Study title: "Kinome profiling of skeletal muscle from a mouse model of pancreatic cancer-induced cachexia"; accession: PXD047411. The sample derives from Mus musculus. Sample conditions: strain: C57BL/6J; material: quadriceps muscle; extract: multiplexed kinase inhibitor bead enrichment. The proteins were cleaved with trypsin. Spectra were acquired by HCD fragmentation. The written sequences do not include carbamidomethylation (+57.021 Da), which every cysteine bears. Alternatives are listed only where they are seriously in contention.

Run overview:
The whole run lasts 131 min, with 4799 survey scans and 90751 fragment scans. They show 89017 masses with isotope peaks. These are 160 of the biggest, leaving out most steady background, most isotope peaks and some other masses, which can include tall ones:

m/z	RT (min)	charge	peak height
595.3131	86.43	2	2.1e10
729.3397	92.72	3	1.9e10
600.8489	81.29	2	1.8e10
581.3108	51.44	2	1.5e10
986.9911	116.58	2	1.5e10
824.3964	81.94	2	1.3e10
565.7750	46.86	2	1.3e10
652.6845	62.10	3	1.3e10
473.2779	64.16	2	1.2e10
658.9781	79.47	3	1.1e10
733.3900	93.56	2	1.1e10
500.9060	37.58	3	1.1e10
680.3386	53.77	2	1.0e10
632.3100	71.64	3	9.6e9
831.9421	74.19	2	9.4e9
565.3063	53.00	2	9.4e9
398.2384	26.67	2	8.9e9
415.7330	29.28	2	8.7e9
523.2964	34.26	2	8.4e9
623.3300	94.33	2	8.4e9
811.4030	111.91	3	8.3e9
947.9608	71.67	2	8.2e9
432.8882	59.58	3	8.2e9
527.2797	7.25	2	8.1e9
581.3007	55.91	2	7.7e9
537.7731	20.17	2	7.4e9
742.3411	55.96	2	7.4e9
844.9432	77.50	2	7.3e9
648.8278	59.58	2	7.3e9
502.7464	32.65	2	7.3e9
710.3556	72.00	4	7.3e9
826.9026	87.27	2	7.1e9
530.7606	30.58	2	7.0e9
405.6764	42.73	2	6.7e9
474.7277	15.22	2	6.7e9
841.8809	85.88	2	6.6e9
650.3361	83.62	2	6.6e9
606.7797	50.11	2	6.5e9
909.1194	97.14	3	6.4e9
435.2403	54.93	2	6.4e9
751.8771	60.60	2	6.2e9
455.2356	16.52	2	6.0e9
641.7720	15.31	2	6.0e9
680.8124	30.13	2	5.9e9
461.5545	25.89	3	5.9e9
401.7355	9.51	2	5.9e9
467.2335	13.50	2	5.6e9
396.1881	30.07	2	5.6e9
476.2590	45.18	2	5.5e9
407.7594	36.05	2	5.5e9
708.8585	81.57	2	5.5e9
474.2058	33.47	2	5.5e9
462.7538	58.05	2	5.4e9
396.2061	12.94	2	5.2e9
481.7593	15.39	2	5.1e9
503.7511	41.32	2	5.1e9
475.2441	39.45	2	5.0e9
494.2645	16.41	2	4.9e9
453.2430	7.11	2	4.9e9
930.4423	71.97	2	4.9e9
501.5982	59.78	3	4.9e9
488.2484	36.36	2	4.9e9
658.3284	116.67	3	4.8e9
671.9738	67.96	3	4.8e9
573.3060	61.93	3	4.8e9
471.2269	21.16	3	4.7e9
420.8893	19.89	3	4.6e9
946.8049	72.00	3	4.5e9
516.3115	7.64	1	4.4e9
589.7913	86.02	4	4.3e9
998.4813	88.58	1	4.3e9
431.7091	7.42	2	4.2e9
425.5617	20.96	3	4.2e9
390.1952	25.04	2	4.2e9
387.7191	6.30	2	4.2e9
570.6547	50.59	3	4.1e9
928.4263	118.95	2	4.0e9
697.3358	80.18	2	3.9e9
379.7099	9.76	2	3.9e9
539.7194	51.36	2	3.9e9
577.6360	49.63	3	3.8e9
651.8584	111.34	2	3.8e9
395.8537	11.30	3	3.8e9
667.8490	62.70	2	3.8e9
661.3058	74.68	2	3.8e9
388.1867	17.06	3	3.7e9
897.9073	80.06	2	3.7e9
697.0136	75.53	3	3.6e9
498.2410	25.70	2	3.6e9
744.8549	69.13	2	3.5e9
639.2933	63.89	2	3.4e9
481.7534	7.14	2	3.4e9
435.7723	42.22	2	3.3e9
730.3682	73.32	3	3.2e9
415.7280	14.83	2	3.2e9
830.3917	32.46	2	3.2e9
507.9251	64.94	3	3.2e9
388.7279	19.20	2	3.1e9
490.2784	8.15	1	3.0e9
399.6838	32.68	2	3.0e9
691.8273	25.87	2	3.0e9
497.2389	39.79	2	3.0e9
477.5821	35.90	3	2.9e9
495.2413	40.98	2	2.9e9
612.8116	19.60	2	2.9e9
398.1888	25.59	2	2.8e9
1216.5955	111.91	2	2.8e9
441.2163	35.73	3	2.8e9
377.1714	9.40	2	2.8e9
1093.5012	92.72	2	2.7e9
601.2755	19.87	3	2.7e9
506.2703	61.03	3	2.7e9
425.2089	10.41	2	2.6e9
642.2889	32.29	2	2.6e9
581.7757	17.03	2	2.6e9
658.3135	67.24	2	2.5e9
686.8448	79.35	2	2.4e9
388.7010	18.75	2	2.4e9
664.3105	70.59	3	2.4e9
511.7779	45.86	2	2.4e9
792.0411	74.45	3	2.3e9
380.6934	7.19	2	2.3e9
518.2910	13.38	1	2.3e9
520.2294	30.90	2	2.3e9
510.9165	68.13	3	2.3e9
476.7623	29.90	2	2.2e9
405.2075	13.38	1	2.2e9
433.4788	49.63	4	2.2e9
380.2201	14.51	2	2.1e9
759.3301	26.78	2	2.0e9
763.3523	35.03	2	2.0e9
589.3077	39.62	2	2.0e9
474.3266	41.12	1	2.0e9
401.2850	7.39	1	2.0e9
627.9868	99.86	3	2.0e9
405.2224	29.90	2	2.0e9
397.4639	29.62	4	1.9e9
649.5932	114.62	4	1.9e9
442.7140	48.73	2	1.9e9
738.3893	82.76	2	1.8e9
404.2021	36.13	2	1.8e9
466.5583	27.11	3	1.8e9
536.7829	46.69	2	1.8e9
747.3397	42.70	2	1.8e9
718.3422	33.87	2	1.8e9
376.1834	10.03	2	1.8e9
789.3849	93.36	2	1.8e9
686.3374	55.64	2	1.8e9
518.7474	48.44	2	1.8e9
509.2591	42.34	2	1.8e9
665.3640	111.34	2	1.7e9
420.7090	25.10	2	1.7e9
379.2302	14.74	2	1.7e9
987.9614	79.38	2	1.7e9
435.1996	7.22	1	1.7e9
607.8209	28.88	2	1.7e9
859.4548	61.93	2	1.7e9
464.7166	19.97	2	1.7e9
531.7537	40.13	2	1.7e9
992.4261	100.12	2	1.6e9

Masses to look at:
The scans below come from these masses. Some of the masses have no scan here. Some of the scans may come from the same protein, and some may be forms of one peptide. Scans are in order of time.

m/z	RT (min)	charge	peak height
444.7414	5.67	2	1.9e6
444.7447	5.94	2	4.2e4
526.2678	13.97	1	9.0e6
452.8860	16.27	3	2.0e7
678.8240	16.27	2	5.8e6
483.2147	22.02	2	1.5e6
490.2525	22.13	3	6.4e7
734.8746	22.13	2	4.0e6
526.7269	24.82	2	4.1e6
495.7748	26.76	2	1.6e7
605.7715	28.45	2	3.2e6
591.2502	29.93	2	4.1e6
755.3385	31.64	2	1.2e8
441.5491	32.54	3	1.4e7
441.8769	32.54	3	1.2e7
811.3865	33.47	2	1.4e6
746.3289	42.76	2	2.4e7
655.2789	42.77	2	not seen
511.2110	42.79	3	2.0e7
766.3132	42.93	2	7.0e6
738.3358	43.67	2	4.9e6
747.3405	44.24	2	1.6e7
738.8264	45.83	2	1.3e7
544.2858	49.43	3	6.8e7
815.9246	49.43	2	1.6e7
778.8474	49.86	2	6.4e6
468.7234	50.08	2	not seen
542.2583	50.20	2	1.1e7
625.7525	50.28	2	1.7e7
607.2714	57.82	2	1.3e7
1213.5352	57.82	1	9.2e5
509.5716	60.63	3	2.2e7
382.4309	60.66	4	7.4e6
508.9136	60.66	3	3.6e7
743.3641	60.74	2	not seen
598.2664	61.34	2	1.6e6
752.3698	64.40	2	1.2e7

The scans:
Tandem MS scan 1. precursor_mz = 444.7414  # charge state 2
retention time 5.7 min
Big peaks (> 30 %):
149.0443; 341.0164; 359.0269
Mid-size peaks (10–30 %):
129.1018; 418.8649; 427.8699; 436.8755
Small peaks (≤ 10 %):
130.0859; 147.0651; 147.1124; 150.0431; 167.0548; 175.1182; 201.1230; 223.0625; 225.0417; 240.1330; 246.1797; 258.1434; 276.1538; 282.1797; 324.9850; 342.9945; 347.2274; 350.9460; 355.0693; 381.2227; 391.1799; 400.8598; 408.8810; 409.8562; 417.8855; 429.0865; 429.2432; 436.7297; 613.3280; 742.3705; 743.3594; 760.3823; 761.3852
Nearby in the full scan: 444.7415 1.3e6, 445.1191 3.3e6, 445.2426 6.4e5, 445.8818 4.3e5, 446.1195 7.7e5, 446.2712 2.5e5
Candidate sequences:
  KQVEQEK (prob. 30%)
  KQIDQEK (prob. 25%)
  KQQLDEK (prob. 5%)
Peak annotations for the first candidate: y1 (147.1124), y2 (276.1538), y6 (760.3823), b5 (613.3280), b6 (742.3705), y1-H2O (129.1018), y1-NH3 (130.0859), y2-H2O (258.1434), y6-NH3 (743.3594), b2-NH3 (240.1330)

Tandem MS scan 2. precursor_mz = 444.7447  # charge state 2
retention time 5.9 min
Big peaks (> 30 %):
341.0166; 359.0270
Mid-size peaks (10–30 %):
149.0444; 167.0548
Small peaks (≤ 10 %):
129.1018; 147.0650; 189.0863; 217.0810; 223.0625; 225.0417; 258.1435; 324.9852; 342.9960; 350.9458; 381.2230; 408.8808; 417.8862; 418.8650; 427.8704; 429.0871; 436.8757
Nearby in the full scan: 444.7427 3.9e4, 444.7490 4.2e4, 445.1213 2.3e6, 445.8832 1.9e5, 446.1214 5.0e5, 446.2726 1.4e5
Candidate sequences:
  KQQLDEK (prob. 25%)
Source protein: Myosin-4 (Myh4, Q5SX39) (or a close relative), if the peptide is right
Peak annotations: y1-H2O (129.1018), y2-H2O (258.1435)

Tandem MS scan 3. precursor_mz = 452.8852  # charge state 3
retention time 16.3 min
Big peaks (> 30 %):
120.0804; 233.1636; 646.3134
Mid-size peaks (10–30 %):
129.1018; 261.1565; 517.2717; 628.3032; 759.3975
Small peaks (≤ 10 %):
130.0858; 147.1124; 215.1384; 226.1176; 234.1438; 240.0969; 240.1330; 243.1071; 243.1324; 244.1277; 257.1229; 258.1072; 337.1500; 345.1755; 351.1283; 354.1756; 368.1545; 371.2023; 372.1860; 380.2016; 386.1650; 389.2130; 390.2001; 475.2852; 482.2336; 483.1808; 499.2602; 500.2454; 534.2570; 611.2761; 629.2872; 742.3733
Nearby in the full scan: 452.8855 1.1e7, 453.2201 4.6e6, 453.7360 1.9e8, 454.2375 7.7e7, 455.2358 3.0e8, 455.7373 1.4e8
Candidate sequences:
  KEFEM(+15.99)SNLQSK (prob. 90%)
Source protein: Myosin-4 (Myh4, Q5SX39) (or a close relative)
Peak annotations: y1 (147.1124), y2 (234.1438), y4 (475.2852), b4 (534.2570), y1-H2O (129.1018), y1-NH3 (130.0858), y3-NH3 (345.1755), y7-CH4SO (759.3975), b2-H2O (240.1330), immonium F (120.0804)

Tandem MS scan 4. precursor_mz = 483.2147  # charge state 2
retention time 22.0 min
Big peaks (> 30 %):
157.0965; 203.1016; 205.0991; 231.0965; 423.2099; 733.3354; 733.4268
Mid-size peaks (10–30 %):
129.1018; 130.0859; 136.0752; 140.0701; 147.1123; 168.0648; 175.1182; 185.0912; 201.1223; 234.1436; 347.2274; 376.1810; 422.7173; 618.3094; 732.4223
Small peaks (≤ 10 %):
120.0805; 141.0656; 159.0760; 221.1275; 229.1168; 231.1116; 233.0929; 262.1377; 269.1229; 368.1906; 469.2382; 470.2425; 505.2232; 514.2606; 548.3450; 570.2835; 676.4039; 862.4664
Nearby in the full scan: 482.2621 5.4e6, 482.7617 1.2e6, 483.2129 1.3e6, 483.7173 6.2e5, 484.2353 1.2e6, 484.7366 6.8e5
Candidate sequences:
  TMDIENDK (prob. 99%)
Source protein: Myosin-4 (Myh4, Q5SX39) (or a close relative)
Peak annotations: y1 (147.1123), y2 (262.1377), y3 (376.1810), y4 (505.2232), y5 (618.3094), y6 (733.3354), b2 (233.0929), y1-H2O (129.1018), y1-NH3 (130.0859), a2 (205.0991)

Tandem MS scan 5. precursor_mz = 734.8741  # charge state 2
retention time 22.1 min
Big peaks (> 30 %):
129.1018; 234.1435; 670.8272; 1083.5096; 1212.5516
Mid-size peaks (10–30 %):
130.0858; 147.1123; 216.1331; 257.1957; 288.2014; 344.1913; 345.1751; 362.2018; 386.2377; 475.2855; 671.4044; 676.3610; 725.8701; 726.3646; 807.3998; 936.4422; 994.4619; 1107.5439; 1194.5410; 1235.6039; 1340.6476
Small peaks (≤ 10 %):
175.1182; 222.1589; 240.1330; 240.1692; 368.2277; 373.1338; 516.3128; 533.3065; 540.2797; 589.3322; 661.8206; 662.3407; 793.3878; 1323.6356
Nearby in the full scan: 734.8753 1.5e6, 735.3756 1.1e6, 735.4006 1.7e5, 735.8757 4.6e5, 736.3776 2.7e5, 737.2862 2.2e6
Against scan 3, the neutral mass is about 112.10 Da heavier. The peaks in common include scan 3's y1, y2 and y4.
Candidate sequences:
  KKEFEMSNLQSK (prob. 99%)
Source protein: Myosin-4 (Myh4, Q5SX39) (or a close relative)
Peak annotations: y1 (147.1123), y2 (234.1435), y3 (362.2018), y4 (475.2855), y5 (589.3322), y6 (676.3610), y7 (807.3998), y8 (936.4422), y9 (1083.5096), y10 (1212.5516), y11 (1340.6476), y11 2+ (670.8272), b2 (257.1957), b3 (386.2377), b4 (533.3065), b6 (793.3878), b8 (994.4619), b9 (1107.5439), b10 (1235.6039), b11 2+ (661.8206), y1-H2O (129.1018), y1-NH3 (130.0858), y2-H2O (216.1331), y3-H2O (344.1913), y3-NH3 (345.1751), y10-H2O (1194.5410), b2-NH3 (240.1692), b3-H2O (368.2277), parent-H2O 2+ (725.8701), parent-NH3 2+ (726.3646)

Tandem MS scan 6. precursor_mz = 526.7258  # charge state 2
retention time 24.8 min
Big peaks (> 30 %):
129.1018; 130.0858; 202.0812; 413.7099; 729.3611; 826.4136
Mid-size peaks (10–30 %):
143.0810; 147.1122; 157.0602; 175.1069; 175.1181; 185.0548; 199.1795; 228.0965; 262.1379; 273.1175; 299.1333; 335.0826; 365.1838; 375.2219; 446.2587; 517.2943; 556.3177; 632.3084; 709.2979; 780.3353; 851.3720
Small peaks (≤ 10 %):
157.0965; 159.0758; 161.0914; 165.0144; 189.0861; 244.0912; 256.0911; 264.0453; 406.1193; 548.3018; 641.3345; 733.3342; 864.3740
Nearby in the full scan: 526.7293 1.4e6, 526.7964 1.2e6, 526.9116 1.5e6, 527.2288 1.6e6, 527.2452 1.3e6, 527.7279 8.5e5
Relative to scan 4, the neutral mass is about 87.02 Da heavier. Shared peaks include that scan's y1, y2 and y6.
Candidate sequences:
  STMDIENDK (prob. 70%)
Source protein: Myosin-4 (Myh4, Q5SX39) (or a close relative), if the peptide is right
Peak annotations: y1 (147.1122), y2 (262.1379), y6 (733.3342), y7 (864.3740), b2 (189.0861), y1-H2O (129.1018), y1-NH3 (130.0858), a2 (161.0914)

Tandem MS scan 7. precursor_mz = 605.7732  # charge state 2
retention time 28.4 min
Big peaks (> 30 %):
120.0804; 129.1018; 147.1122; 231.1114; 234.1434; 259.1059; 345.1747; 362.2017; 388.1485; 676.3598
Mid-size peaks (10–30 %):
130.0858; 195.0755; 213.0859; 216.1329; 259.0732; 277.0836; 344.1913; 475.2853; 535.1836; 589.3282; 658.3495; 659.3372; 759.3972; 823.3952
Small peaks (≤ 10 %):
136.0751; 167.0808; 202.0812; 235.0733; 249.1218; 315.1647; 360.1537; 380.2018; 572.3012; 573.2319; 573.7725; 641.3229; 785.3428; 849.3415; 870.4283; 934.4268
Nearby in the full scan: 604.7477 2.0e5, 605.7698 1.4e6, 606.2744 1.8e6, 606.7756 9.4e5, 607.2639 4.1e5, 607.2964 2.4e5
Compared with scan 3, the neutral mass is about 146.10 Da lighter. Recurring here: scan 3's y1, y2 and y4. Moved by the same mass: scan 3's b4 to 388.1485 (b3 here).
Candidate sequences:
  EFE(-18.01)M(+15.99)SNLQSK (prob. 55%)
  E(-18.01)FEM(+15.99)SNLQSK (prob. 30%)
Source protein: Myosin-4 (Myh4, Q5SX39) (or a close relative)
Peak annotations for the first candidate: y1 (147.1122), y2 (234.1434), y3 (362.2017), y4 (475.2853), y5 (589.3282), y6 (676.3598), y7 (823.3952), y8 (934.4268), b3 (388.1485), b4 (535.1836), b7 (849.3415), y1-H2O (129.1018), y1-NH3 (130.0858), y2-H2O (216.1329), y3-H2O (344.1913), y3-NH3 (345.1747), y5-NH3 (572.3012), y6-H2O (658.3495), y6-NH3 (659.3372), y7-CH4SO (759.3972), y8-CH4SO (870.4283), b2-H2O (259.1059), b7-CH4SO (785.3428), a2 (249.1218), a3 (360.1537), parent-CH4SO 2+ (573.7725), internal-SN (202.0812), internal-M(+15.99)S (235.0733), internal-E(-18.01)M(+15.99) (259.0732), internal-SNL (315.1647), immonium F (120.0804)

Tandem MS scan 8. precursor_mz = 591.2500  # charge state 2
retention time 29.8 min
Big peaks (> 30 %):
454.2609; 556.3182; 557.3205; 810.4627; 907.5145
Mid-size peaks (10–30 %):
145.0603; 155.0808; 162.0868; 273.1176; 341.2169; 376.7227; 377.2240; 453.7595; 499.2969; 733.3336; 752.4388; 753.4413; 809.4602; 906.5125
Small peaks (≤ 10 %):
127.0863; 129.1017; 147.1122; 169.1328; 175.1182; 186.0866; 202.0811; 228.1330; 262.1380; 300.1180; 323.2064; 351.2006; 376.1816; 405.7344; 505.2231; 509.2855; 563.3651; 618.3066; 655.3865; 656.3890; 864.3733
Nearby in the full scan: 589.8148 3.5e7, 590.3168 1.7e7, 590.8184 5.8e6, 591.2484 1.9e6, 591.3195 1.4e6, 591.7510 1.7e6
Compared with scan 4, the neutral mass is about 216.07 Da heavier. The peaks in common include that scan's y1, y2, y3, y4, y5 and y6.
Candidate sequences:
  ESTMDIENDK (prob. 90%)
Source protein: Myosin-4 (Myh4, Q5SX39) (or a close relative)
Peak annotations: y1 (147.1122), y2 (262.1380), y3 (376.1816), y4 (505.2231), y5 (618.3066), y6 (733.3336), y7 (864.3733), y1-H2O (129.1017), b3-H2O (300.1180)

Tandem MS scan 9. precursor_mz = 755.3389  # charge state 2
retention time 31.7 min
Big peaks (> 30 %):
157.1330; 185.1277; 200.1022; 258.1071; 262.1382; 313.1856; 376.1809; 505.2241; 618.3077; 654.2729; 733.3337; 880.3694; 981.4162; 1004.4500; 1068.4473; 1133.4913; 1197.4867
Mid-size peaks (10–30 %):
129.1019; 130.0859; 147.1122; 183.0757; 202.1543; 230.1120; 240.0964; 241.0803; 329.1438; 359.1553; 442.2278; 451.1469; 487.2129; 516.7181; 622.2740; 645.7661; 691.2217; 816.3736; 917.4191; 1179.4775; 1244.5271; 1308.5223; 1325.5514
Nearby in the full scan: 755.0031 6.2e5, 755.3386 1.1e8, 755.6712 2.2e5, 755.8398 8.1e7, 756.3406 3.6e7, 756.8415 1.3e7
Compared with scan 8, this peptide measures about 328.18 Da heavier. Recurring here: that scan's y1, y2, y3, y4, y5 and y6.
Candidate sequences:
  LAQESTM(+15.99)DIENDK (prob. 99%)
Source protein: Myosin-4 (Myh4, Q5SX39) (or a close relative)
Peak annotations: y1 (147.1122), y2 (262.1382), y3 (376.1809), y4 (505.2241), y5 (618.3077), y6 (733.3337), y7 (880.3694), y8 (981.4162), y9 (1068.4473), y10 (1197.4867), y11 (1325.5514), b2 (185.1277), b3 (313.1856), b4 (442.2278), y1-H2O (129.1019), y1-NH3 (130.0859), y3-NH3 (359.1553), y4-H2O (487.2129), y7-CH4SO (816.3736), y8-CH4SO (917.4191), y9-CH4SO (1004.4500), y10-CH4SO (1133.4913), y10-H2O (1179.4775), y11-NH3 (1308.5223), y11-H2O 2+ (654.2729), a2 (157.1330), internal-AQ (200.1022), internal-QE-CO (230.1120), internal-QE-H2O (240.0964), internal-QE (258.1071), internal-AQE (329.1438), internal-STM(+15.99)D (451.1469)

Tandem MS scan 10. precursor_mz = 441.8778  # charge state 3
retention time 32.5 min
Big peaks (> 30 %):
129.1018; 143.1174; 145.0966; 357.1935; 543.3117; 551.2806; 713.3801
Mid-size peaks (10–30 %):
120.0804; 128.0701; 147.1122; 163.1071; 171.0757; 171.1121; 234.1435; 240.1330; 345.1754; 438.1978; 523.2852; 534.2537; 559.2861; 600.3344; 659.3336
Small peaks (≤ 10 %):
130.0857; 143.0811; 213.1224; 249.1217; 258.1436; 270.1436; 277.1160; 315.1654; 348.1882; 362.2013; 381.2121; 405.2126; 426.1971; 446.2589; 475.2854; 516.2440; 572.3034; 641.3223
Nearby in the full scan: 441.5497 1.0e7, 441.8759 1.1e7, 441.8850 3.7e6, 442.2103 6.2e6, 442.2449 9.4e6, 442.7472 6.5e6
Compared with scan 3, this peptide measures about 33.02 Da lighter. The peaks in common include scan 3's b4, y1, y2 and y4.
Candidate sequences:
  KEFEMSN(-17.03)LQSK (prob. 75%)
Source protein: Myosin-4 (Myh4, Q5SX39) (or a close relative), if the peptide is right
Peak annotations: y1 (147.1122), y2 (234.1435), y3 (362.2013), y4 (475.2854), y5 (572.3034), y6 (659.3336), b2 (258.1436), b3 (405.2126), b4 (534.2537), y1-H2O (129.1018), y1-NH3 (130.0857), y3-NH3 (345.1754), y6-H2O (641.3223), b2-H2O (240.1330), b4-H2O (516.2440), internal-SN(-17.03)LQ (426.1971), immonium F (120.0804)

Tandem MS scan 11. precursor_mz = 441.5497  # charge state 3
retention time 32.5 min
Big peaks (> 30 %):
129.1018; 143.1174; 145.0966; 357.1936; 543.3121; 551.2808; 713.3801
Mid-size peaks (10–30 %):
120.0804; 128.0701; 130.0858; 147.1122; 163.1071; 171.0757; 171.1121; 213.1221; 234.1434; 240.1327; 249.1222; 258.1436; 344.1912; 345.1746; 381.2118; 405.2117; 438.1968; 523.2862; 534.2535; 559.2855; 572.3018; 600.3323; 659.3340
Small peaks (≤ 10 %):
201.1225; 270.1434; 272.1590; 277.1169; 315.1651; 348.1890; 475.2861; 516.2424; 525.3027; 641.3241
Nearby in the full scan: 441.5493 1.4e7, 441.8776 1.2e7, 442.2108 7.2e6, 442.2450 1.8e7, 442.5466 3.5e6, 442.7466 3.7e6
Relative to scan 3, the neutral mass is about 34.01 Da lighter. Recurring here: scan 3's b4, y1, y2 and y4.
Candidate sequences:
  KEFEMS(-18.01)NLQSK (prob. 80%)
  KEFE(-18.01)MSNLQSK (prob. 5%)
Source protein: Myosin-4 (Myh4, Q5SX39) (or a close relative)
Peak annotations for the first candidate: y1 (147.1122), y2 (234.1434), y4 (475.2861), b2 (258.1436), b3 (405.2117), b4 (534.2535), y1-H2O (129.1018), y1-NH3 (130.0858), y3-H2O (344.1912), y3-NH3 (345.1746), y5-NH3 (572.3018), y6-NH3 (641.3241), b2-H2O (240.1327), b4-H2O (516.2424), immonium F (120.0804)

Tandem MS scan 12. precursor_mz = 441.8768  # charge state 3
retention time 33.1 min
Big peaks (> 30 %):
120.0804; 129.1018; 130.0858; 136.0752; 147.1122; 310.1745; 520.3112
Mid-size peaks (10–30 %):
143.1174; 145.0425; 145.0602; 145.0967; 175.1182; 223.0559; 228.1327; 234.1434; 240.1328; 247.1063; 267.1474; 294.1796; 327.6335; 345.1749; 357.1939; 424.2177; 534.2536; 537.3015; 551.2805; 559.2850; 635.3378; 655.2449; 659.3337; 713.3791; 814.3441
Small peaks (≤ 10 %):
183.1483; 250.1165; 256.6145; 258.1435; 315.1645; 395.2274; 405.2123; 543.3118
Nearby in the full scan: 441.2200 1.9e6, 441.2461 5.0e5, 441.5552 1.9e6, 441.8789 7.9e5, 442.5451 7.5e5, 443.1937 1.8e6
Candidate sequences:
  KEFEMSN(-17.03)LQSK (prob. 40%)
  KEFEMSNLQ(-17.03)SK (prob. 35%)
Source protein: Myosin-4 (Myh4, Q5SX39) (or a close relative), if the peptide is right
Peak annotations for the first candidate: y1 (147.1122), y2 (234.1434), y6 (659.3337), b2 (258.1435), b3 (405.2123), b4 (534.2536), y1-H2O (129.1018), y1-NH3 (130.0858), y3-NH3 (345.1749), b2-H2O (240.1328), immonium F (120.0804)

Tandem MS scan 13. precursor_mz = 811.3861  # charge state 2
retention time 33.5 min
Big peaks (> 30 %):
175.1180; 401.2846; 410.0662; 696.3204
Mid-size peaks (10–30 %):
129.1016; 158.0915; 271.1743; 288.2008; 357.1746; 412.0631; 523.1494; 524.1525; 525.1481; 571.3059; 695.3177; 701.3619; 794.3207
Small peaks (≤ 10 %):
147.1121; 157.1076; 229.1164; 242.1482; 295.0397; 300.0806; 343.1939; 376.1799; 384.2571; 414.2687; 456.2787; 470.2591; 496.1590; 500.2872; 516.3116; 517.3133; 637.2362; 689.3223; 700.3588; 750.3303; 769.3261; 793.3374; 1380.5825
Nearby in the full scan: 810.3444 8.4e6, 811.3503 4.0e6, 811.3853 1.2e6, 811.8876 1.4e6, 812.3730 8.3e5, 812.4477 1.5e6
Candidate sequences:
  KLAQESTMDIENDK (prob. 60%)
Source protein: Myosin-4 (Myh4, Q5SX39) (or a close relative), if the peptide is right
Peak annotations: y1 (147.1121), y3 (376.1799), y12 (1380.5825), y1-H2O (129.1016)

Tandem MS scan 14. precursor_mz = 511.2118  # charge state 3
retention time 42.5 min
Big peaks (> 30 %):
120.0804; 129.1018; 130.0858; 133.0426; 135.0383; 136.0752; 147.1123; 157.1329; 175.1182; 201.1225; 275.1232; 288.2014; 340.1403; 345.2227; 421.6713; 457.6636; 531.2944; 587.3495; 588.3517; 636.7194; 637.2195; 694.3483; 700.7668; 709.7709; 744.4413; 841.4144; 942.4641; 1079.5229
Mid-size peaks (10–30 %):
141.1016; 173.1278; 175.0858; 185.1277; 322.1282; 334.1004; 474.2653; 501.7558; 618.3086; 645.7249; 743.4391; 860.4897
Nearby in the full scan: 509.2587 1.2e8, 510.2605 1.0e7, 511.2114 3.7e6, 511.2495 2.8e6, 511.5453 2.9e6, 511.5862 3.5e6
Candidate sequences:
  LAQESTMDIENDK plus a calcium ion in place of two protons (+37.947 Da), site not determined (prob. 40%)
Source protein: Myosin-4 (Myh4, Q5SX39) (or a close relative), if the peptide is right
Peak annotations: y1 (147.1123), y5 (618.3086), y12 2+ (709.7709), b2 (185.1277), y1-H2O (129.1018), y1-NH3 (130.0858), y12-H2O 2+ (700.7668), a2 (157.1329)

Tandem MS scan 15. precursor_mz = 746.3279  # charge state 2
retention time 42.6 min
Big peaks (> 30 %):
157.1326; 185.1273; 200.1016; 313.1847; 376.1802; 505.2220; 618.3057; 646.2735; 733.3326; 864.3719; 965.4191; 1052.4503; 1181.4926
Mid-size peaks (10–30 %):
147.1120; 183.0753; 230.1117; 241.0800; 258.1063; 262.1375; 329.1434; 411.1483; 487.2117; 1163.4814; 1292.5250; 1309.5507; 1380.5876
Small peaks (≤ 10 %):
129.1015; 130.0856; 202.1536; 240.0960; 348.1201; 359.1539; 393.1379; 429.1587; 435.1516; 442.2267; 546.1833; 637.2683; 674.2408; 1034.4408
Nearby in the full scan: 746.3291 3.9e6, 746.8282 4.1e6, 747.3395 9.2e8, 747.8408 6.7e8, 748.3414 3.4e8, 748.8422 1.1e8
Candidate sequences:
  LAQEST(-18.01)M(+15.99)DIENDK (prob. 45%)
  LAQES(-18.01)TM(+15.99)DIENDK (prob. 35%)
Source protein: Myosin-4 (Myh4, Q5SX39) (or a close relative)
Peak annotations for the first candidate: y1 (147.1120), y2 (262.1375), y3 (376.1802), y4 (505.2220), y5 (618.3057), y6 (733.3326), b2 (185.1273), b3 (313.1847), b4 (442.2267), y1-H2O (129.1015), y1-NH3 (130.0856), y3-NH3 (359.1539), y4-H2O (487.2117), a2 (157.1326), internal-AQE (329.1434)

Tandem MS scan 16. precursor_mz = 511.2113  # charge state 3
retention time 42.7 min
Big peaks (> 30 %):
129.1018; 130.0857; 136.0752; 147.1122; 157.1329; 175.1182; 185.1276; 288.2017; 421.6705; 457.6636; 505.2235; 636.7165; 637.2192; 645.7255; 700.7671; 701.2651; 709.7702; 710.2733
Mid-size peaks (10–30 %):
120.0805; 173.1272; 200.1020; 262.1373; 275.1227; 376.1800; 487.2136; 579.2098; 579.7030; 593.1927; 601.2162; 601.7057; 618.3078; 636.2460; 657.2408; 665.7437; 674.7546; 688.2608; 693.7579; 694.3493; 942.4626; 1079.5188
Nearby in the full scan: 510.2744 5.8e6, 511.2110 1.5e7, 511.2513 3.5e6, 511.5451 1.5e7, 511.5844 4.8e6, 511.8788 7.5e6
Against scan 9, the neutral mass is about 21.95 Da heavier. Shared peaks include scan 9's b2, y1, y2, y3, y4 and y5.
Candidate sequences:
  LAQESTMDIENDK with a calcium ion in place of two protons (+37.947 Da) (unlocalised) (prob. 90%)
Source protein: Myosin-4 (Myh4, Q5SX39) (or a close relative)
Peak annotations: y1 (147.1122), y2 (262.1373), y3 (376.1800), y4 (505.2235), y5 (618.3078), y12 2+ (709.7702), b2 (185.1276), y1-H2O (129.1018), y1-NH3 (130.0857), y4-H2O (487.2136), y10-H2O 2+ (601.2162), y10-NH3 2+ (601.7057), y11-NH3 2+ (665.7437), y12-H2O 2+ (700.7671), y12-NH3 2+ (701.2651), a2 (157.1329), internal-AQ (200.1020), y12 2+ iso1 (710.2733)

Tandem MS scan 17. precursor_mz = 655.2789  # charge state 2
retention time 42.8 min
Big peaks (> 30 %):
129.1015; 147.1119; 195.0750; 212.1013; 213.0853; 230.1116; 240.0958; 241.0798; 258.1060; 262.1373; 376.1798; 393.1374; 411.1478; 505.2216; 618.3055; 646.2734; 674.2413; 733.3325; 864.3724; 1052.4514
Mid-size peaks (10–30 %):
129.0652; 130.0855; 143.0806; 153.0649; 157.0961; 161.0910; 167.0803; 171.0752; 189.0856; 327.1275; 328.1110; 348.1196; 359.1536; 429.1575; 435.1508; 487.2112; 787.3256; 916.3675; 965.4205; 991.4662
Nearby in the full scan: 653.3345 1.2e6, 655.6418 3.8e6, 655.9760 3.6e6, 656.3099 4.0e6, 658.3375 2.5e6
Relative to scan 8, this peptide measures about 128.06 Da heavier. Shared peaks include scan 8's y1, y2, y3, y4, y5, y6 and y7.
Candidate sequences:
  QESTMDIENDK (prob. 99%)
Source protein: Myosin-4 (Myh4, Q5SX39) (or a close relative)
Peak annotations: y1 (147.1119), y2 (262.1373), y3 (376.1798), y4 (505.2216), y5 (618.3055), y6 (733.3325), y7 (864.3724), y8 (965.4205), y9 (1052.4514), b2 (258.1060), y1-H2O (129.1015), y1-NH3 (130.0855), y3-NH3 (359.1536), y4-H2O (487.2112), b2-H2O (240.0958), b2-NH3 (241.0798), b3-H2O (327.1275), b3-NH3 (328.1110), b4-NH3 (429.1575), b6-H2O (674.2413), b7-H2O (787.3256), b8-H2O (916.3675), a2 (230.1116), parent-H2O 2+ (646.2734), internal-ST-CO (161.0910), internal-ST-H2O (171.0752), internal-ST (189.0856), internal-TMD (348.1196), internal-STMD (435.1508)

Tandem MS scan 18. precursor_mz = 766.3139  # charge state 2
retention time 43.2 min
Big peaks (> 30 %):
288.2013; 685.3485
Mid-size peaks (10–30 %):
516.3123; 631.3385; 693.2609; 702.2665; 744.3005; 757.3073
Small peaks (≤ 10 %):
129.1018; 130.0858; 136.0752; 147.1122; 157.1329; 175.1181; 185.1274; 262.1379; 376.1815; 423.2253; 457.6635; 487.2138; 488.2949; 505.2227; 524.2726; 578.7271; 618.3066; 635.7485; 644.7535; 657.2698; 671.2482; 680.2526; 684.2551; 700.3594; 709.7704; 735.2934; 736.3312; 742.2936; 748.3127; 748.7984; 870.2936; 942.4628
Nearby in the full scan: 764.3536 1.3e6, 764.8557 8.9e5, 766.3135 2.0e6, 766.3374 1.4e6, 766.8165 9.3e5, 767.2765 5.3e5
Candidate sequences:
  LAQESTMDIENDK with a calcium ion in place of two protons (+37.947 Da); the site is not settled (prob. 40%)
Source protein: Myosin-4 (Myh4, Q5SX39) (or a close relative), if the peptide is right
Peak annotations: y1 (147.1122), y2 (262.1379), y3 (376.1815), y4 (505.2227), y5 (618.3066), y12 2+ (709.7704), b2 (185.1274), y1-H2O (129.1018), y1-NH3 (130.0858), y4-H2O (487.2138), a2 (157.1329), parent-H2O 2+ (757.3073)

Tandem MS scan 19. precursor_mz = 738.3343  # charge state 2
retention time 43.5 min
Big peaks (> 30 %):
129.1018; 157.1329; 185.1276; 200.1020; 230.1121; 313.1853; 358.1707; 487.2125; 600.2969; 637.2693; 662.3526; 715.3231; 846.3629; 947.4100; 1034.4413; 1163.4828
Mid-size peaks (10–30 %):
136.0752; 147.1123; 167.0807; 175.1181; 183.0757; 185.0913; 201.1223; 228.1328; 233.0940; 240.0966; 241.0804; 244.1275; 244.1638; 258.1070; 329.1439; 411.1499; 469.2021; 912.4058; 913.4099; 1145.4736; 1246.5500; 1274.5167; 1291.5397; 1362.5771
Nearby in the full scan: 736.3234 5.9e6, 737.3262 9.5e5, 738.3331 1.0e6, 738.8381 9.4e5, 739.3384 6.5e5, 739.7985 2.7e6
Relative to scan 9, this peptide measures about 34.01 Da lighter. Shared peaks include that scan's b2, b3 and y1. Moved by the same mass: that scan's y7 to 846.3629, y8 to 947.4100, y9 to 1034.4413, y10 to 1163.4828, y11 to 1291.5397.
Candidate sequences:
  LAQESTMDIEND(-18.01)K (prob. 90%)
Source protein: Myosin-4 (Myh4, Q5SX39) (or a close relative)
Peak annotations: y1 (147.1123), y2 (244.1275), y3 (358.1707), y4 (487.2125), y5 (600.2969), y6 (715.3231), y7 (846.3629), y8 (947.4100), y9 (1034.4413), y10 (1163.4828), y11 (1291.5397), y12 (1362.5771), b2 (185.1276), b3 (313.1853), y1-H2O (129.1018), y4-H2O (469.2021), y10-H2O (1145.4736), y11-NH3 (1274.5167), y11-H2O 2+ (637.2693), a2 (157.1329), internal-AQ (200.1020), internal-QE-CO (230.1121), internal-TM (233.0940), internal-QE-H2O (240.0966), internal-QE (258.1070), internal-AQE (329.1439)

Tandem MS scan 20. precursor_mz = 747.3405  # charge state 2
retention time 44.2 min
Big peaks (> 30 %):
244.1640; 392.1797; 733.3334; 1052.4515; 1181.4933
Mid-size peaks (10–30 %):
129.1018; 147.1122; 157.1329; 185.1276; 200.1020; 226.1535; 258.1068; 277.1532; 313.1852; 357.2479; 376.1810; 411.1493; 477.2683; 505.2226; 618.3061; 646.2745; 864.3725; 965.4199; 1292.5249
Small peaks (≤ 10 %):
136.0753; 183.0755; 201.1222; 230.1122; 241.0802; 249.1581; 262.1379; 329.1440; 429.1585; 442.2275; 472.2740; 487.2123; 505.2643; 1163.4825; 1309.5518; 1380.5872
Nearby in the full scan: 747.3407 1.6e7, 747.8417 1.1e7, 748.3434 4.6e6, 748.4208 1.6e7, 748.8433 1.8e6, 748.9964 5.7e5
Against scan 9, this peptide measures about 16.00 Da lighter. Shared peaks include that scan's b3, b4, y1, y2, y3, y4, y5 and y6. Moved by the same mass: scan 9's y7 to 864.3725, y8 to 965.4199, y9 to 1052.4515, y10 to 1181.4933, y11 to 1309.5518.
Candidate sequences:
  LAQESTMDIENDK (prob. 99%)
Source protein: Myosin-4 (Myh4, Q5SX39) (or a close relative)
Peak annotations: y1 (147.1122), y2 (262.1379), y3 (376.1810), y4 (505.2226), y5 (618.3061), y6 (733.3334), y7 (864.3725), y8 (965.4199), y9 (1052.4515), y10 (1181.4933), y11 (1309.5518), y12 (1380.5872), b2 (185.1276), b3 (313.1852), b4 (442.2275), y1-H2O (129.1018), y4-H2O (487.2123), y10-H2O (1163.4825), y11-NH3 (1292.5249), y11-H2O 2+ (646.2745), a2 (157.1329), internal-AQ (200.1020), internal-QE-CO (230.1122), internal-QE (258.1068), internal-AQE (329.1440)

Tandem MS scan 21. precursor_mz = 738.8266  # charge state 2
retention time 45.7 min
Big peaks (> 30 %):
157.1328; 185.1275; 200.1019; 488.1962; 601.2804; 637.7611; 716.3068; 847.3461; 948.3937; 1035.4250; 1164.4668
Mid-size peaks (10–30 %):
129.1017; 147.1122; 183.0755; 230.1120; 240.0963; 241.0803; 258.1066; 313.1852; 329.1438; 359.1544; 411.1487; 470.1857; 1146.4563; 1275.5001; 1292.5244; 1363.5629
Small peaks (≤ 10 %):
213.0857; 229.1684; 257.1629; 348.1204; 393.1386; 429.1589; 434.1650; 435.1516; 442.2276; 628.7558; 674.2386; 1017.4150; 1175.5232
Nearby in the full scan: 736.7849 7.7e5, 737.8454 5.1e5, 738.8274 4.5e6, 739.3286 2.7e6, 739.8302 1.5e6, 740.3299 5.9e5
Relative to scan 20, this peptide measures about 17.03 Da lighter. The peaks in common include that scan's b2, b3, b4 and y1. Shifted by that mass: that scan's y3 to 359.1544, y4 to 488.1962, y5 to 601.2804, y6 to 716.3068, y7 to 847.3461.
Candidate sequences:
  LAQESTMDIEN(-17.03)DK (prob. 75%)
Source protein: Myosin-4 (Myh4, Q5SX39) (or a close relative), if the peptide is right
Peak annotations: y1 (147.1122), y3 (359.1544), y4 (488.1962), y5 (601.2804), y6 (716.3068), y7 (847.3461), y8 (948.3937), y9 (1035.4250), y10 (1164.4668), y11 (1292.5244), y12 (1363.5629), b2 (185.1275), b3 (313.1852), b4 (442.2276), y1-H2O (129.1017), y4-H2O (470.1857), y9-H2O (1017.4150), y10-H2O (1146.4563), y11-NH3 (1275.5001), y11-H2O 2+ (637.7611), a2 (157.1328), internal-AQ (200.1019), internal-QE-CO (230.1120), internal-QE-H2O (240.0963), internal-QE (258.1066), internal-AQE (329.1438), internal-TMD (348.1204), internal-STMD (435.1516)

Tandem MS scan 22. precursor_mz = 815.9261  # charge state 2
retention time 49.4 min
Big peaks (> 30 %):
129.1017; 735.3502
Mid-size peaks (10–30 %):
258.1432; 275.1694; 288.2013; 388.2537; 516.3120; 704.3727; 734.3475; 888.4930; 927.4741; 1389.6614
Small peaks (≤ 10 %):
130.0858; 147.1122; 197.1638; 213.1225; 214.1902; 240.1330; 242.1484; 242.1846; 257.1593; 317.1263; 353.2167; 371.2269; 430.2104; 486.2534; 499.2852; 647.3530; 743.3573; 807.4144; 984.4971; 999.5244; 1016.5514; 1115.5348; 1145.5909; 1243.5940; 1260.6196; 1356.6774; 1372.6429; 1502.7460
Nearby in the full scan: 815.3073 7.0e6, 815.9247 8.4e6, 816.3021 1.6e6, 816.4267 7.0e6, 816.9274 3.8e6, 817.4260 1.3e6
Candidate sequences:
  KIEDEQALGMQLQK (prob. 99%)
Source protein: Myosin-4 (Myh4, Q5SX39) (or a close relative)
Peak annotations: y1 (147.1122), y2 (275.1694), y3 (388.2537), y4 (516.3120), y5 (647.3530), y6 (704.3727), y8 (888.4930), y9 (1016.5514), y10 (1145.5909), y11 (1260.6196), y12 (1389.6614), y13 (1502.7460), b2 (242.1846), b3 (371.2269), b4 (486.2534), b6 (743.3573), b8 (927.4741), b9 (984.4971), b10 (1115.5348), b11 (1243.5940), b12 (1356.6774), y1-H2O (129.1017), y1-NH3 (130.0858), y2-H2O (257.1593), y2-NH3 (258.1432), y4-NH3 (499.2852), y9-NH3 (999.5244), y12-NH3 (1372.6429), b3-H2O (353.2167), a2 (214.1902), parent-NH3 2+ (807.4144), internal-QL (242.1484), internal-GMQ (317.1263), internal-LGMQ (430.2104)

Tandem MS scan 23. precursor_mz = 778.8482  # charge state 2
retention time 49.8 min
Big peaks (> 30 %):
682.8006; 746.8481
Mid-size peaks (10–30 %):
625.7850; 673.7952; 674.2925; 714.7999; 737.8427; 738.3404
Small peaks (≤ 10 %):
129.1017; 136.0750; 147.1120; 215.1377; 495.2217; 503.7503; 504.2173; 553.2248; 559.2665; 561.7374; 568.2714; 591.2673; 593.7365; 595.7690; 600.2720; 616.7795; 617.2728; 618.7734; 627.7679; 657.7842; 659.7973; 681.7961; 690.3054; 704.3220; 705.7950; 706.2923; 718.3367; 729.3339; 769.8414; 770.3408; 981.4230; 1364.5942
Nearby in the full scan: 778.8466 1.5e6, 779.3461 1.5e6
Candidate sequences:
  IEDEQALGM(+15.99)QLQK with a calcium ion in place of two protons (+37.947 Da); the site is not settled (prob. 30%)
Source protein: Myosin-4 (Myh4, Q5SX39) (or a close relative), if the peptide is right
Peak annotations: y1 (147.1120), y10 2+ (600.2720), y11 2+ (657.7842), y1-H2O (129.1017), y10-CH4SO 2+ (568.2714), y10-H2O 2+ (591.2673), y11-CH4SO 2+ (625.7850), a2 (215.1377), parent-CH4SO 2+ (746.8481), parent-H2O 2+ (769.8414), parent-NH3 2+ (770.3408)

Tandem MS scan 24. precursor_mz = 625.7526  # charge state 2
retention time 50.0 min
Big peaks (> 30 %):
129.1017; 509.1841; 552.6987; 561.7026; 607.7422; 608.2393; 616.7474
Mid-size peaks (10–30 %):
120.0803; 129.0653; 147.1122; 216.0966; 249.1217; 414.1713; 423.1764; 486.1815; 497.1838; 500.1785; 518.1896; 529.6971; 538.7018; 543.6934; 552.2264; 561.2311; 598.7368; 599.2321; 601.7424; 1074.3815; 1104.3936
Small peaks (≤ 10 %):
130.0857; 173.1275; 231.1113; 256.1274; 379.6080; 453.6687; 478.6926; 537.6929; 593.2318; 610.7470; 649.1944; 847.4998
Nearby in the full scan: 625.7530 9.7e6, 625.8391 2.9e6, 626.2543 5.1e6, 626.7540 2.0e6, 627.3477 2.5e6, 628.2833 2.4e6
Candidate sequences: unidentified

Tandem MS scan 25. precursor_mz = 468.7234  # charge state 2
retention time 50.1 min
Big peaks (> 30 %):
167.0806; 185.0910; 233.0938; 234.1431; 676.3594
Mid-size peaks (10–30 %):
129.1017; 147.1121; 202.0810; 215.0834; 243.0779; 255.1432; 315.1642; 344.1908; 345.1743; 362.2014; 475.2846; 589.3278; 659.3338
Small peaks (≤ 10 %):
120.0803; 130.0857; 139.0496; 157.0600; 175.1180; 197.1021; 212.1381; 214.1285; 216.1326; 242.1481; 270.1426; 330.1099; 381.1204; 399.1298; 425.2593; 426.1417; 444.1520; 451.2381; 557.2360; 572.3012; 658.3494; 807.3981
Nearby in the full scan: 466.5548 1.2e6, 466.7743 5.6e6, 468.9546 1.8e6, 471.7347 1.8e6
Compared with scan 5, the neutral mass is about 532.30 Da lighter. The peaks in common include scan 5's y1, y2, y3, y4, y5, y6 and y7.
Candidate sequences:
  EMSNLQSK (prob. 99%)
Source protein: Myosin-4 (Myh4, Q5SX39) (or a close relative)
Peak annotations: y1 (147.1121), y2 (234.1431), y3 (362.2014), y4 (475.2846), y5 (589.3278), y6 (676.3594), y7 (807.3981), y1-H2O (129.1017), y1-NH3 (130.0857), y2-H2O (216.1326), y3-H2O (344.1908), y3-NH3 (345.1743), y5-NH3 (572.3012), y6-H2O (658.3494), y6-NH3 (659.3338), b2-H2O (243.0779), b3-H2O (330.1099), b4-H2O (444.1520), b5-H2O (557.2360), a2 (233.0938), internal-SN (202.0810), internal-LQ (242.1481), internal-SNL (315.1642)

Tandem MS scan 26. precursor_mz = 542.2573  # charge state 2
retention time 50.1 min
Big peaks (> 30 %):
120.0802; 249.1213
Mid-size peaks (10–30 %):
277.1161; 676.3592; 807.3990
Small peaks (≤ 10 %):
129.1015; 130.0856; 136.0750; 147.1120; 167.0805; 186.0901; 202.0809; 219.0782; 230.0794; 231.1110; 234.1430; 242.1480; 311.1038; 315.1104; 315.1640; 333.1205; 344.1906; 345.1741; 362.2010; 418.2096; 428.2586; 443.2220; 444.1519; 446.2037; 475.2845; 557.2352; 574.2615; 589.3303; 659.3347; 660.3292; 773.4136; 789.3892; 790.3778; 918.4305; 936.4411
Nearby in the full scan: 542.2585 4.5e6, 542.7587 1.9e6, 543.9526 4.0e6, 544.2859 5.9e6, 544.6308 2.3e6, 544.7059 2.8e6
Compared with scan 25, this peptide measures about 147.07 Da heavier. Recurring here: that scan's y1, y2, y3, y4, y5, y6 and y7.
Candidate sequences:
  FEMSNLQSK (prob. 99%)
Source protein: Myosin-4 (Myh4, Q5SX39) (or a close relative)
Peak annotations: y1 (147.1120), y2 (234.1430), y3 (362.2010), y4 (475.2845), y5 (589.3303), y6 (676.3592), y7 (807.3990), y8 (936.4411), b2 (277.1161), y1-H2O (129.1015), y1-NH3 (130.0856), y3-H2O (344.1906), y3-NH3 (345.1741), y6-NH3 (659.3347), y7-H2O (789.3892), y7-NH3 (790.3778), y8-H2O (918.4305), a2 (249.1213), internal-SN (202.0809), internal-MS (219.0782), internal-LQ (242.1480), internal-MSN-H2O (315.1104), internal-SNL (315.1640), internal-MSN (333.1205), internal-SNLQ (443.2220), internal-MSNL (446.2037), immonium F (120.0802)

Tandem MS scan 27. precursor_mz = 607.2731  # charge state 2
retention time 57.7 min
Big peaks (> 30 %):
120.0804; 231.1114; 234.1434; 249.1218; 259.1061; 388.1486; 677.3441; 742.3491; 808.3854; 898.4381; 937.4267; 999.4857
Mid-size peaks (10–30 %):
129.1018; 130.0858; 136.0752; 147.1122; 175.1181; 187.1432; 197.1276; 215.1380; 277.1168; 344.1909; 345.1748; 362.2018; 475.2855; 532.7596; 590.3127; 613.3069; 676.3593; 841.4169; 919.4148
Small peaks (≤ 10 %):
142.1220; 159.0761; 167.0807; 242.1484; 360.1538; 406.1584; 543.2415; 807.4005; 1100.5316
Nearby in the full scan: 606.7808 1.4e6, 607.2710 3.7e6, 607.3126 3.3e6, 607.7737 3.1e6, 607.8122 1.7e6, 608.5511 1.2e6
Compared with scan 26, the neutral mass is about 130.03 Da heavier. Recurring here: that scan's y1, y2, y3 and y4. Moved by the same mass: scan 26's y7 to 937.4267 (y8 here).
Candidate sequences:
  EFEMSN(+0.98)LQSK (prob. 99%)
Source protein: Myosin-4 (Myh4, Q5SX39) (or a close relative)
Peak annotations: y1 (147.1122), y2 (234.1434), y3 (362.2018), y4 (475.2855), y5 (590.3127), y6 (677.3441), y7 (808.3854), y8 (937.4267), b2 (277.1168), b3 (406.1584), y1-H2O (129.1018), y1-NH3 (130.0858), y3-H2O (344.1909), y3-NH3 (345.1748), y8-H2O (919.4148), b2-H2O (259.1061), b3-H2O (388.1486), a2 (249.1218), internal-LQ (242.1484), immonium F (120.0804)

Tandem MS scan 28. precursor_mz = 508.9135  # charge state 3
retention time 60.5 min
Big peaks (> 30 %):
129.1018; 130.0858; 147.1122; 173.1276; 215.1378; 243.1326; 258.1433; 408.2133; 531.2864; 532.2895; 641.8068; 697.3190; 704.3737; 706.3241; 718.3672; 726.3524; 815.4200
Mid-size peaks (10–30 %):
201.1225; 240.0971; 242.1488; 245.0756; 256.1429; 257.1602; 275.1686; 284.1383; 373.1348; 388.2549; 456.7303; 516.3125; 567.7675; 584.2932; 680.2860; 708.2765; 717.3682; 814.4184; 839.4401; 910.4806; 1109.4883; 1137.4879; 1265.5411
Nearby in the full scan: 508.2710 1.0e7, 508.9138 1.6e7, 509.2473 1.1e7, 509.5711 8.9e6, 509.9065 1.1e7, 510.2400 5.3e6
Against scan 22, this peptide measures about 106.12 Da lighter. Recurring here: scan 22's y1, y2, y3, y4 and y6. Moved by the same mass: that scan's b11 to 1137.4879 (b10 here).
Candidate sequences:
  IEDEQALGMQLQK plus a sodium ion in place of a proton (+21.982 Da), site not determined (prob. 90%)
Source protein: Myosin-4 (Myh4, Q5SX39) (or a close relative)
Peak annotations: y1 (147.1122), y2 (275.1686), y3 (388.2549), y4 (516.3125), y6 (704.3737), y10 2+ (584.2932), y11 2+ (641.8068), y12 2+ (706.3241), b2 (243.1326), b6 (708.2765), b10 (1137.4879), y1-H2O (129.1018), y1-NH3 (130.0858), y2-H2O (257.1602), y2-NH3 (258.1433), y12-H2O 2+ (697.3190), a2 (215.1378), a6 (680.2860), a10 (1109.4883), internal-QL (242.1488), internal-ED (245.0756)

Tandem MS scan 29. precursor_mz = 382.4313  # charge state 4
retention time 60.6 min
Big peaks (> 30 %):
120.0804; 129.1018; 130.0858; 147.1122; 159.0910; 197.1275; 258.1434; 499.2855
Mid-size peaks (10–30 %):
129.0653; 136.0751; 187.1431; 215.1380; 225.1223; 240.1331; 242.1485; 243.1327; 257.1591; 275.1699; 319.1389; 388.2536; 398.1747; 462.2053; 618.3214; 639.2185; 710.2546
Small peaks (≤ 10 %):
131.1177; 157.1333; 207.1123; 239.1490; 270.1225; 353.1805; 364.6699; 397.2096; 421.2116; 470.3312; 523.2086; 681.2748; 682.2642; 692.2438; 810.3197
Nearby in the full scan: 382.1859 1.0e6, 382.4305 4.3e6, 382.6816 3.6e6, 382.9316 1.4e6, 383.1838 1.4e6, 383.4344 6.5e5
Against scan 28, this peptide measures about 1.98 Da heavier. Recurring here: scan 28's b2, y1, y2 and y3. Moved by the same mass: that scan's b6 to 710.2546.
Candidate sequences:
  IEDEQALGMQLQK with an aluminium ion in place of three protons (+23.958 Da) (unlocalised) (prob. 90%)
Source protein: Myosin-4 (Myh4, Q5SX39) (or a close relative)
Peak annotations: y1 (147.1122), y2 (275.1699), y3 (388.2536), b2 (243.1327), b5 (639.2185), b6 (710.2546), y1-H2O (129.1018), y1-NH3 (130.0858), y2-H2O (257.1591), y2-NH3 (258.1434), y4-NH3 (499.2855), b2-H2O (225.1223), b6-H2O (692.2438), a2 (215.1380), a6 (682.2642), internal-ALG (242.1485)

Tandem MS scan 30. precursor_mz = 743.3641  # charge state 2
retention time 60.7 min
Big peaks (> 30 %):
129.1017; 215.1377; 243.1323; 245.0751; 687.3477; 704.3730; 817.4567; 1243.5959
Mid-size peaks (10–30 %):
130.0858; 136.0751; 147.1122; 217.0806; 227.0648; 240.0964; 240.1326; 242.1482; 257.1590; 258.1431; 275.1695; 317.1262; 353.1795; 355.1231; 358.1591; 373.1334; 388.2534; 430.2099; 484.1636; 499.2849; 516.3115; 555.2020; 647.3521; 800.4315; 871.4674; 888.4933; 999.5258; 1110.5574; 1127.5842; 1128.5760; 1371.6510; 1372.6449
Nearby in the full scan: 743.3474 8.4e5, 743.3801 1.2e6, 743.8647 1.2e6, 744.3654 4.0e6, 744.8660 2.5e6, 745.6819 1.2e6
Compared with scan 28, the neutral mass is about 39.01 Da lighter. Recurring here: scan 28's b2, y1, y2, y3, y4 and y6.
Candidate sequences:
  IEDEQ(-17.03)ALGMQLQK (prob. 70%)
Source protein: Myosin-4 (Myh4, Q5SX39) (or a close relative), if the peptide is right
Peak annotations: y1 (147.1122), y2 (275.1695), y3 (388.2534), y4 (516.3115), y5 (647.3521), y6 (704.3730), y7 (817.4567), y8 (888.4933), y9 (999.5258), y10 (1128.5760), y11 (1243.5959), y12 (1372.6449), b2 (243.1323), b3 (358.1591), y1-H2O (129.1017), y1-NH3 (130.0858), y2-H2O (257.1590), y2-NH3 (258.1431), y4-NH3 (499.2849), y6-NH3 (687.3477), y7-NH3 (800.4315), y8-NH3 (871.4674), y10-H2O (1110.5574), a2 (215.1377), internal-ED-CO (217.0806), internal-ED-H2O (227.0648), internal-QL (242.1482), internal-ED (245.0751), internal-GMQ (317.1262), internal-Q(-17.03)ALG (353.1795), internal-LGMQ (430.2099)

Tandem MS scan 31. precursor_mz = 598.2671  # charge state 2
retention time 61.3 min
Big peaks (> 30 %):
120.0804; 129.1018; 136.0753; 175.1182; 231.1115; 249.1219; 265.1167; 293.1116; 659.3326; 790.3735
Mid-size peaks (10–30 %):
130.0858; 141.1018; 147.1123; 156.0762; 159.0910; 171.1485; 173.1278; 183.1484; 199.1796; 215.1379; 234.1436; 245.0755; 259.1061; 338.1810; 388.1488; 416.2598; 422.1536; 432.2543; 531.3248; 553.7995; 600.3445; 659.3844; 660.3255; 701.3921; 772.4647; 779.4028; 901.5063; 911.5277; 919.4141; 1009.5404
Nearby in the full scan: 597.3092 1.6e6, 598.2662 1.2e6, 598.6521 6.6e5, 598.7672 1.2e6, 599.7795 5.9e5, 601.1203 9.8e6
Against scan 27, this peptide measures about 18.01 Da lighter. Shared peaks include that scan's y1 and y2. Moved by the same mass: that scan's y6 to 659.3326, y7 to 790.3735, y8 to 919.4141.
Candidate sequences:
  EFEMSN(-17.03)LQSK (prob. 50%)
  EFEMSNLQ(-17.03)SK (prob. 20%)
Source protein: Myosin-4 (Myh4, Q5SX39) (or a close relative), if the peptide is right
Peak annotations for the first candidate: y1 (147.1123), y2 (234.1436), y6 (659.3326), y7 (790.3735), y8 (919.4141), y1-H2O (129.1018), y1-NH3 (130.0858), b2-H2O (259.1061), b3-H2O (388.1488), a2 (249.1219), immonium F (120.0804)

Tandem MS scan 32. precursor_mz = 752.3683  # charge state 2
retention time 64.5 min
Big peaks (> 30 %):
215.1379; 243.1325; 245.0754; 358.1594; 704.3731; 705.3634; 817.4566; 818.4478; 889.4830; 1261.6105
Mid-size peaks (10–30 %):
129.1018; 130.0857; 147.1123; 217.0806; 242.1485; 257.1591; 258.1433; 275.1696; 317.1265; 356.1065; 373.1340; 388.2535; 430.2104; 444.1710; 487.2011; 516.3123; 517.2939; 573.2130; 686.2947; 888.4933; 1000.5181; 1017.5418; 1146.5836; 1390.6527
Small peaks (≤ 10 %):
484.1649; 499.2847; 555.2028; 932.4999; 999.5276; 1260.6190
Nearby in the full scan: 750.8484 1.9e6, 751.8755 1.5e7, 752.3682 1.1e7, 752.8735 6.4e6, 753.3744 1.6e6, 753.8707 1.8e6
Compared with scan 28, the neutral mass is about 21.00 Da lighter. Recurring here: scan 28's b2, y1, y2 and y3.
Candidate sequences:
  IEDEQALGMQ(+0.98)LQK (prob. 75%)
  IEDEQ(+0.98)ALGMQLQK (prob. 10%)
Source protein: Myosin-4 (Myh4, Q5SX39) (or a close relative)
Peak annotations for the first candidate: y1 (147.1123), y2 (275.1696), y3 (388.2535), y4 (517.2939), y6 (705.3634), y7 (818.4478), y8 (889.4830), y9 (1017.5418), y10 (1146.5836), y11 (1261.6105), y12 (1390.6527), b2 (243.1325), b3 (358.1594), b4 (487.2011), b6 (686.2947), y1-H2O (129.1018), y1-NH3 (130.0857), y2-H2O (257.1591), y2-NH3 (258.1433), y4-H2O (499.2847), y9-NH3 (1000.5181), a2 (215.1379), internal-ED-CO (217.0806), internal-LQ (242.1485), internal-ED (245.0754), internal-DEQ (373.1340), internal-DEQA (444.1710)

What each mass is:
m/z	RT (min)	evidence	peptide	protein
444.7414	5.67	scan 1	KQVEQEK (only a guess)	-
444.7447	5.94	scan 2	KQQLDEK (only a guess)	Myh4 (or a close relative), if the peptide is right
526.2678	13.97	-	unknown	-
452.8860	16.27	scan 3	KEFEM(+15.99)SNLQSK	Myh4 (or a close relative)
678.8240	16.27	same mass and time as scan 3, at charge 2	KEFEM(+15.99)SNLQSK	Myh4 (or a close relative)
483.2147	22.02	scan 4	TMDIENDK	Myh4 (or a close relative)
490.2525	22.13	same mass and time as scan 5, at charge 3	KKEFEMSNLQSK	Myh4 (or a close relative)
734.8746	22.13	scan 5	KKEFEMSNLQSK	Myh4 (or a close relative)
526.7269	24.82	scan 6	STMDIENDK (uncertain)	Myh4 (or a close relative), if the peptide is right
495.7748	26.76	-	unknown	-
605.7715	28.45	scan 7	EFE(-18.01)M(+15.99)SNLQSK (site uncertain)	Myh4 (or a close relative)
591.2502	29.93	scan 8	ESTMDIENDK	Myh4 (or a close relative)
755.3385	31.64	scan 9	LAQESTM(+15.99)DIENDK	Myh4 (or a close relative)
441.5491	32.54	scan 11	KEFEMS(-18.01)NLQSK (site uncertain)	Myh4 (or a close relative)
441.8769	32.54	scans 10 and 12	KEFEMSN(-17.03)LQSK (uncertain)	Myh4 (or a close relative), if the peptide is right
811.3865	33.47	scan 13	KLAQESTMDIENDK (uncertain)	Myh4 (or a close relative), if the peptide is right
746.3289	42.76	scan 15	LAQEST(-18.01)M(+15.99)DIENDK (site uncertain)	Myh4 (or a close relative)
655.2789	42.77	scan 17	QESTMDIENDK	Myh4 (or a close relative)
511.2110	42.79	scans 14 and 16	LAQESTMDIENDK with a calcium ion in place of two protons (+37.947 Da); the site is not settled	Myh4 (or a close relative)
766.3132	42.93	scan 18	LAQESTMDIENDK with a calcium ion in place of two protons (+37.947 Da) (unlocalised) (only a guess)	Myh4 (or a close relative), if the peptide is right
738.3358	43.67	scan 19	LAQESTMDIEND(-18.01)K	Myh4 (or a close relative)
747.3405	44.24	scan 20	LAQESTMDIENDK	Myh4 (or a close relative)
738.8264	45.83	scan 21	LAQESTMDIEN(-17.03)DK (uncertain)	Myh4 (or a close relative), if the peptide is right
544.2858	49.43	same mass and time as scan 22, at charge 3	KIEDEQALGMQLQK	Myh4 (or a close relative)
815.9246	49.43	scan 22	KIEDEQALGMQLQK	Myh4 (or a close relative)
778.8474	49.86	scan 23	IEDEQALGM(+15.99)QLQK, carrying a calcium ion in place of two protons (+37.947 Da) at an undetermined site (only a guess)	Myh4 (or a close relative), if the peptide is right
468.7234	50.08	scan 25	EMSNLQSK	Myh4 (or a close relative)
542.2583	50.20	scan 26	FEMSNLQSK	Myh4 (or a close relative)
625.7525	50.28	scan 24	unknown	-
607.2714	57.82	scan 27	EFEMSN(+0.98)LQSK	Myh4 (or a close relative)
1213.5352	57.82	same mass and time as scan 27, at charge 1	EFEMSN(+0.98)LQSK	Myh4 (or a close relative)
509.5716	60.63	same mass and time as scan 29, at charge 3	IEDEQALGMQLQK + an aluminium ion in place of three protons (+23.958 Da) (site open)	Myh4 (or a close relative)
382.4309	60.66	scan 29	IEDEQALGMQLQK and an aluminium ion in place of three protons (+23.958 Da), position not fixed by the fragments	Myh4 (or a close relative)
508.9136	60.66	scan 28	IEDEQALGMQLQK, carrying a sodium ion in place of a proton (+21.982 Da) at an undetermined site	Myh4 (or a close relative)
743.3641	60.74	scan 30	IEDEQ(-17.03)ALGMQLQK (uncertain)	Myh4 (or a close relative), if the peptide is right
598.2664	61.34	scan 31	EFEMSN(-17.03)LQSK (uncertain)	Myh4 (or a close relative), if the peptide is right
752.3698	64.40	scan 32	IEDEQALGMQ(+0.98)LQK (site uncertain)	Myh4 (or a close relative)

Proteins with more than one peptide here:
- Scans 3, 4, 5, 7, 8, 9, 11, 15, 16, 17, 19, 20, 22, 25, 26, 27, 28, 29 and 32: 11 peptides of Myosin-4 (Myh4, Q5SX39). These scans cover residues 1065-1077 and 1086-1110 of its 1939 residues. Each could also come from a close relative. Scans 2, 6, 10, 12, 13, 14, 18, 21, 23, 30 and 31 may belong here too.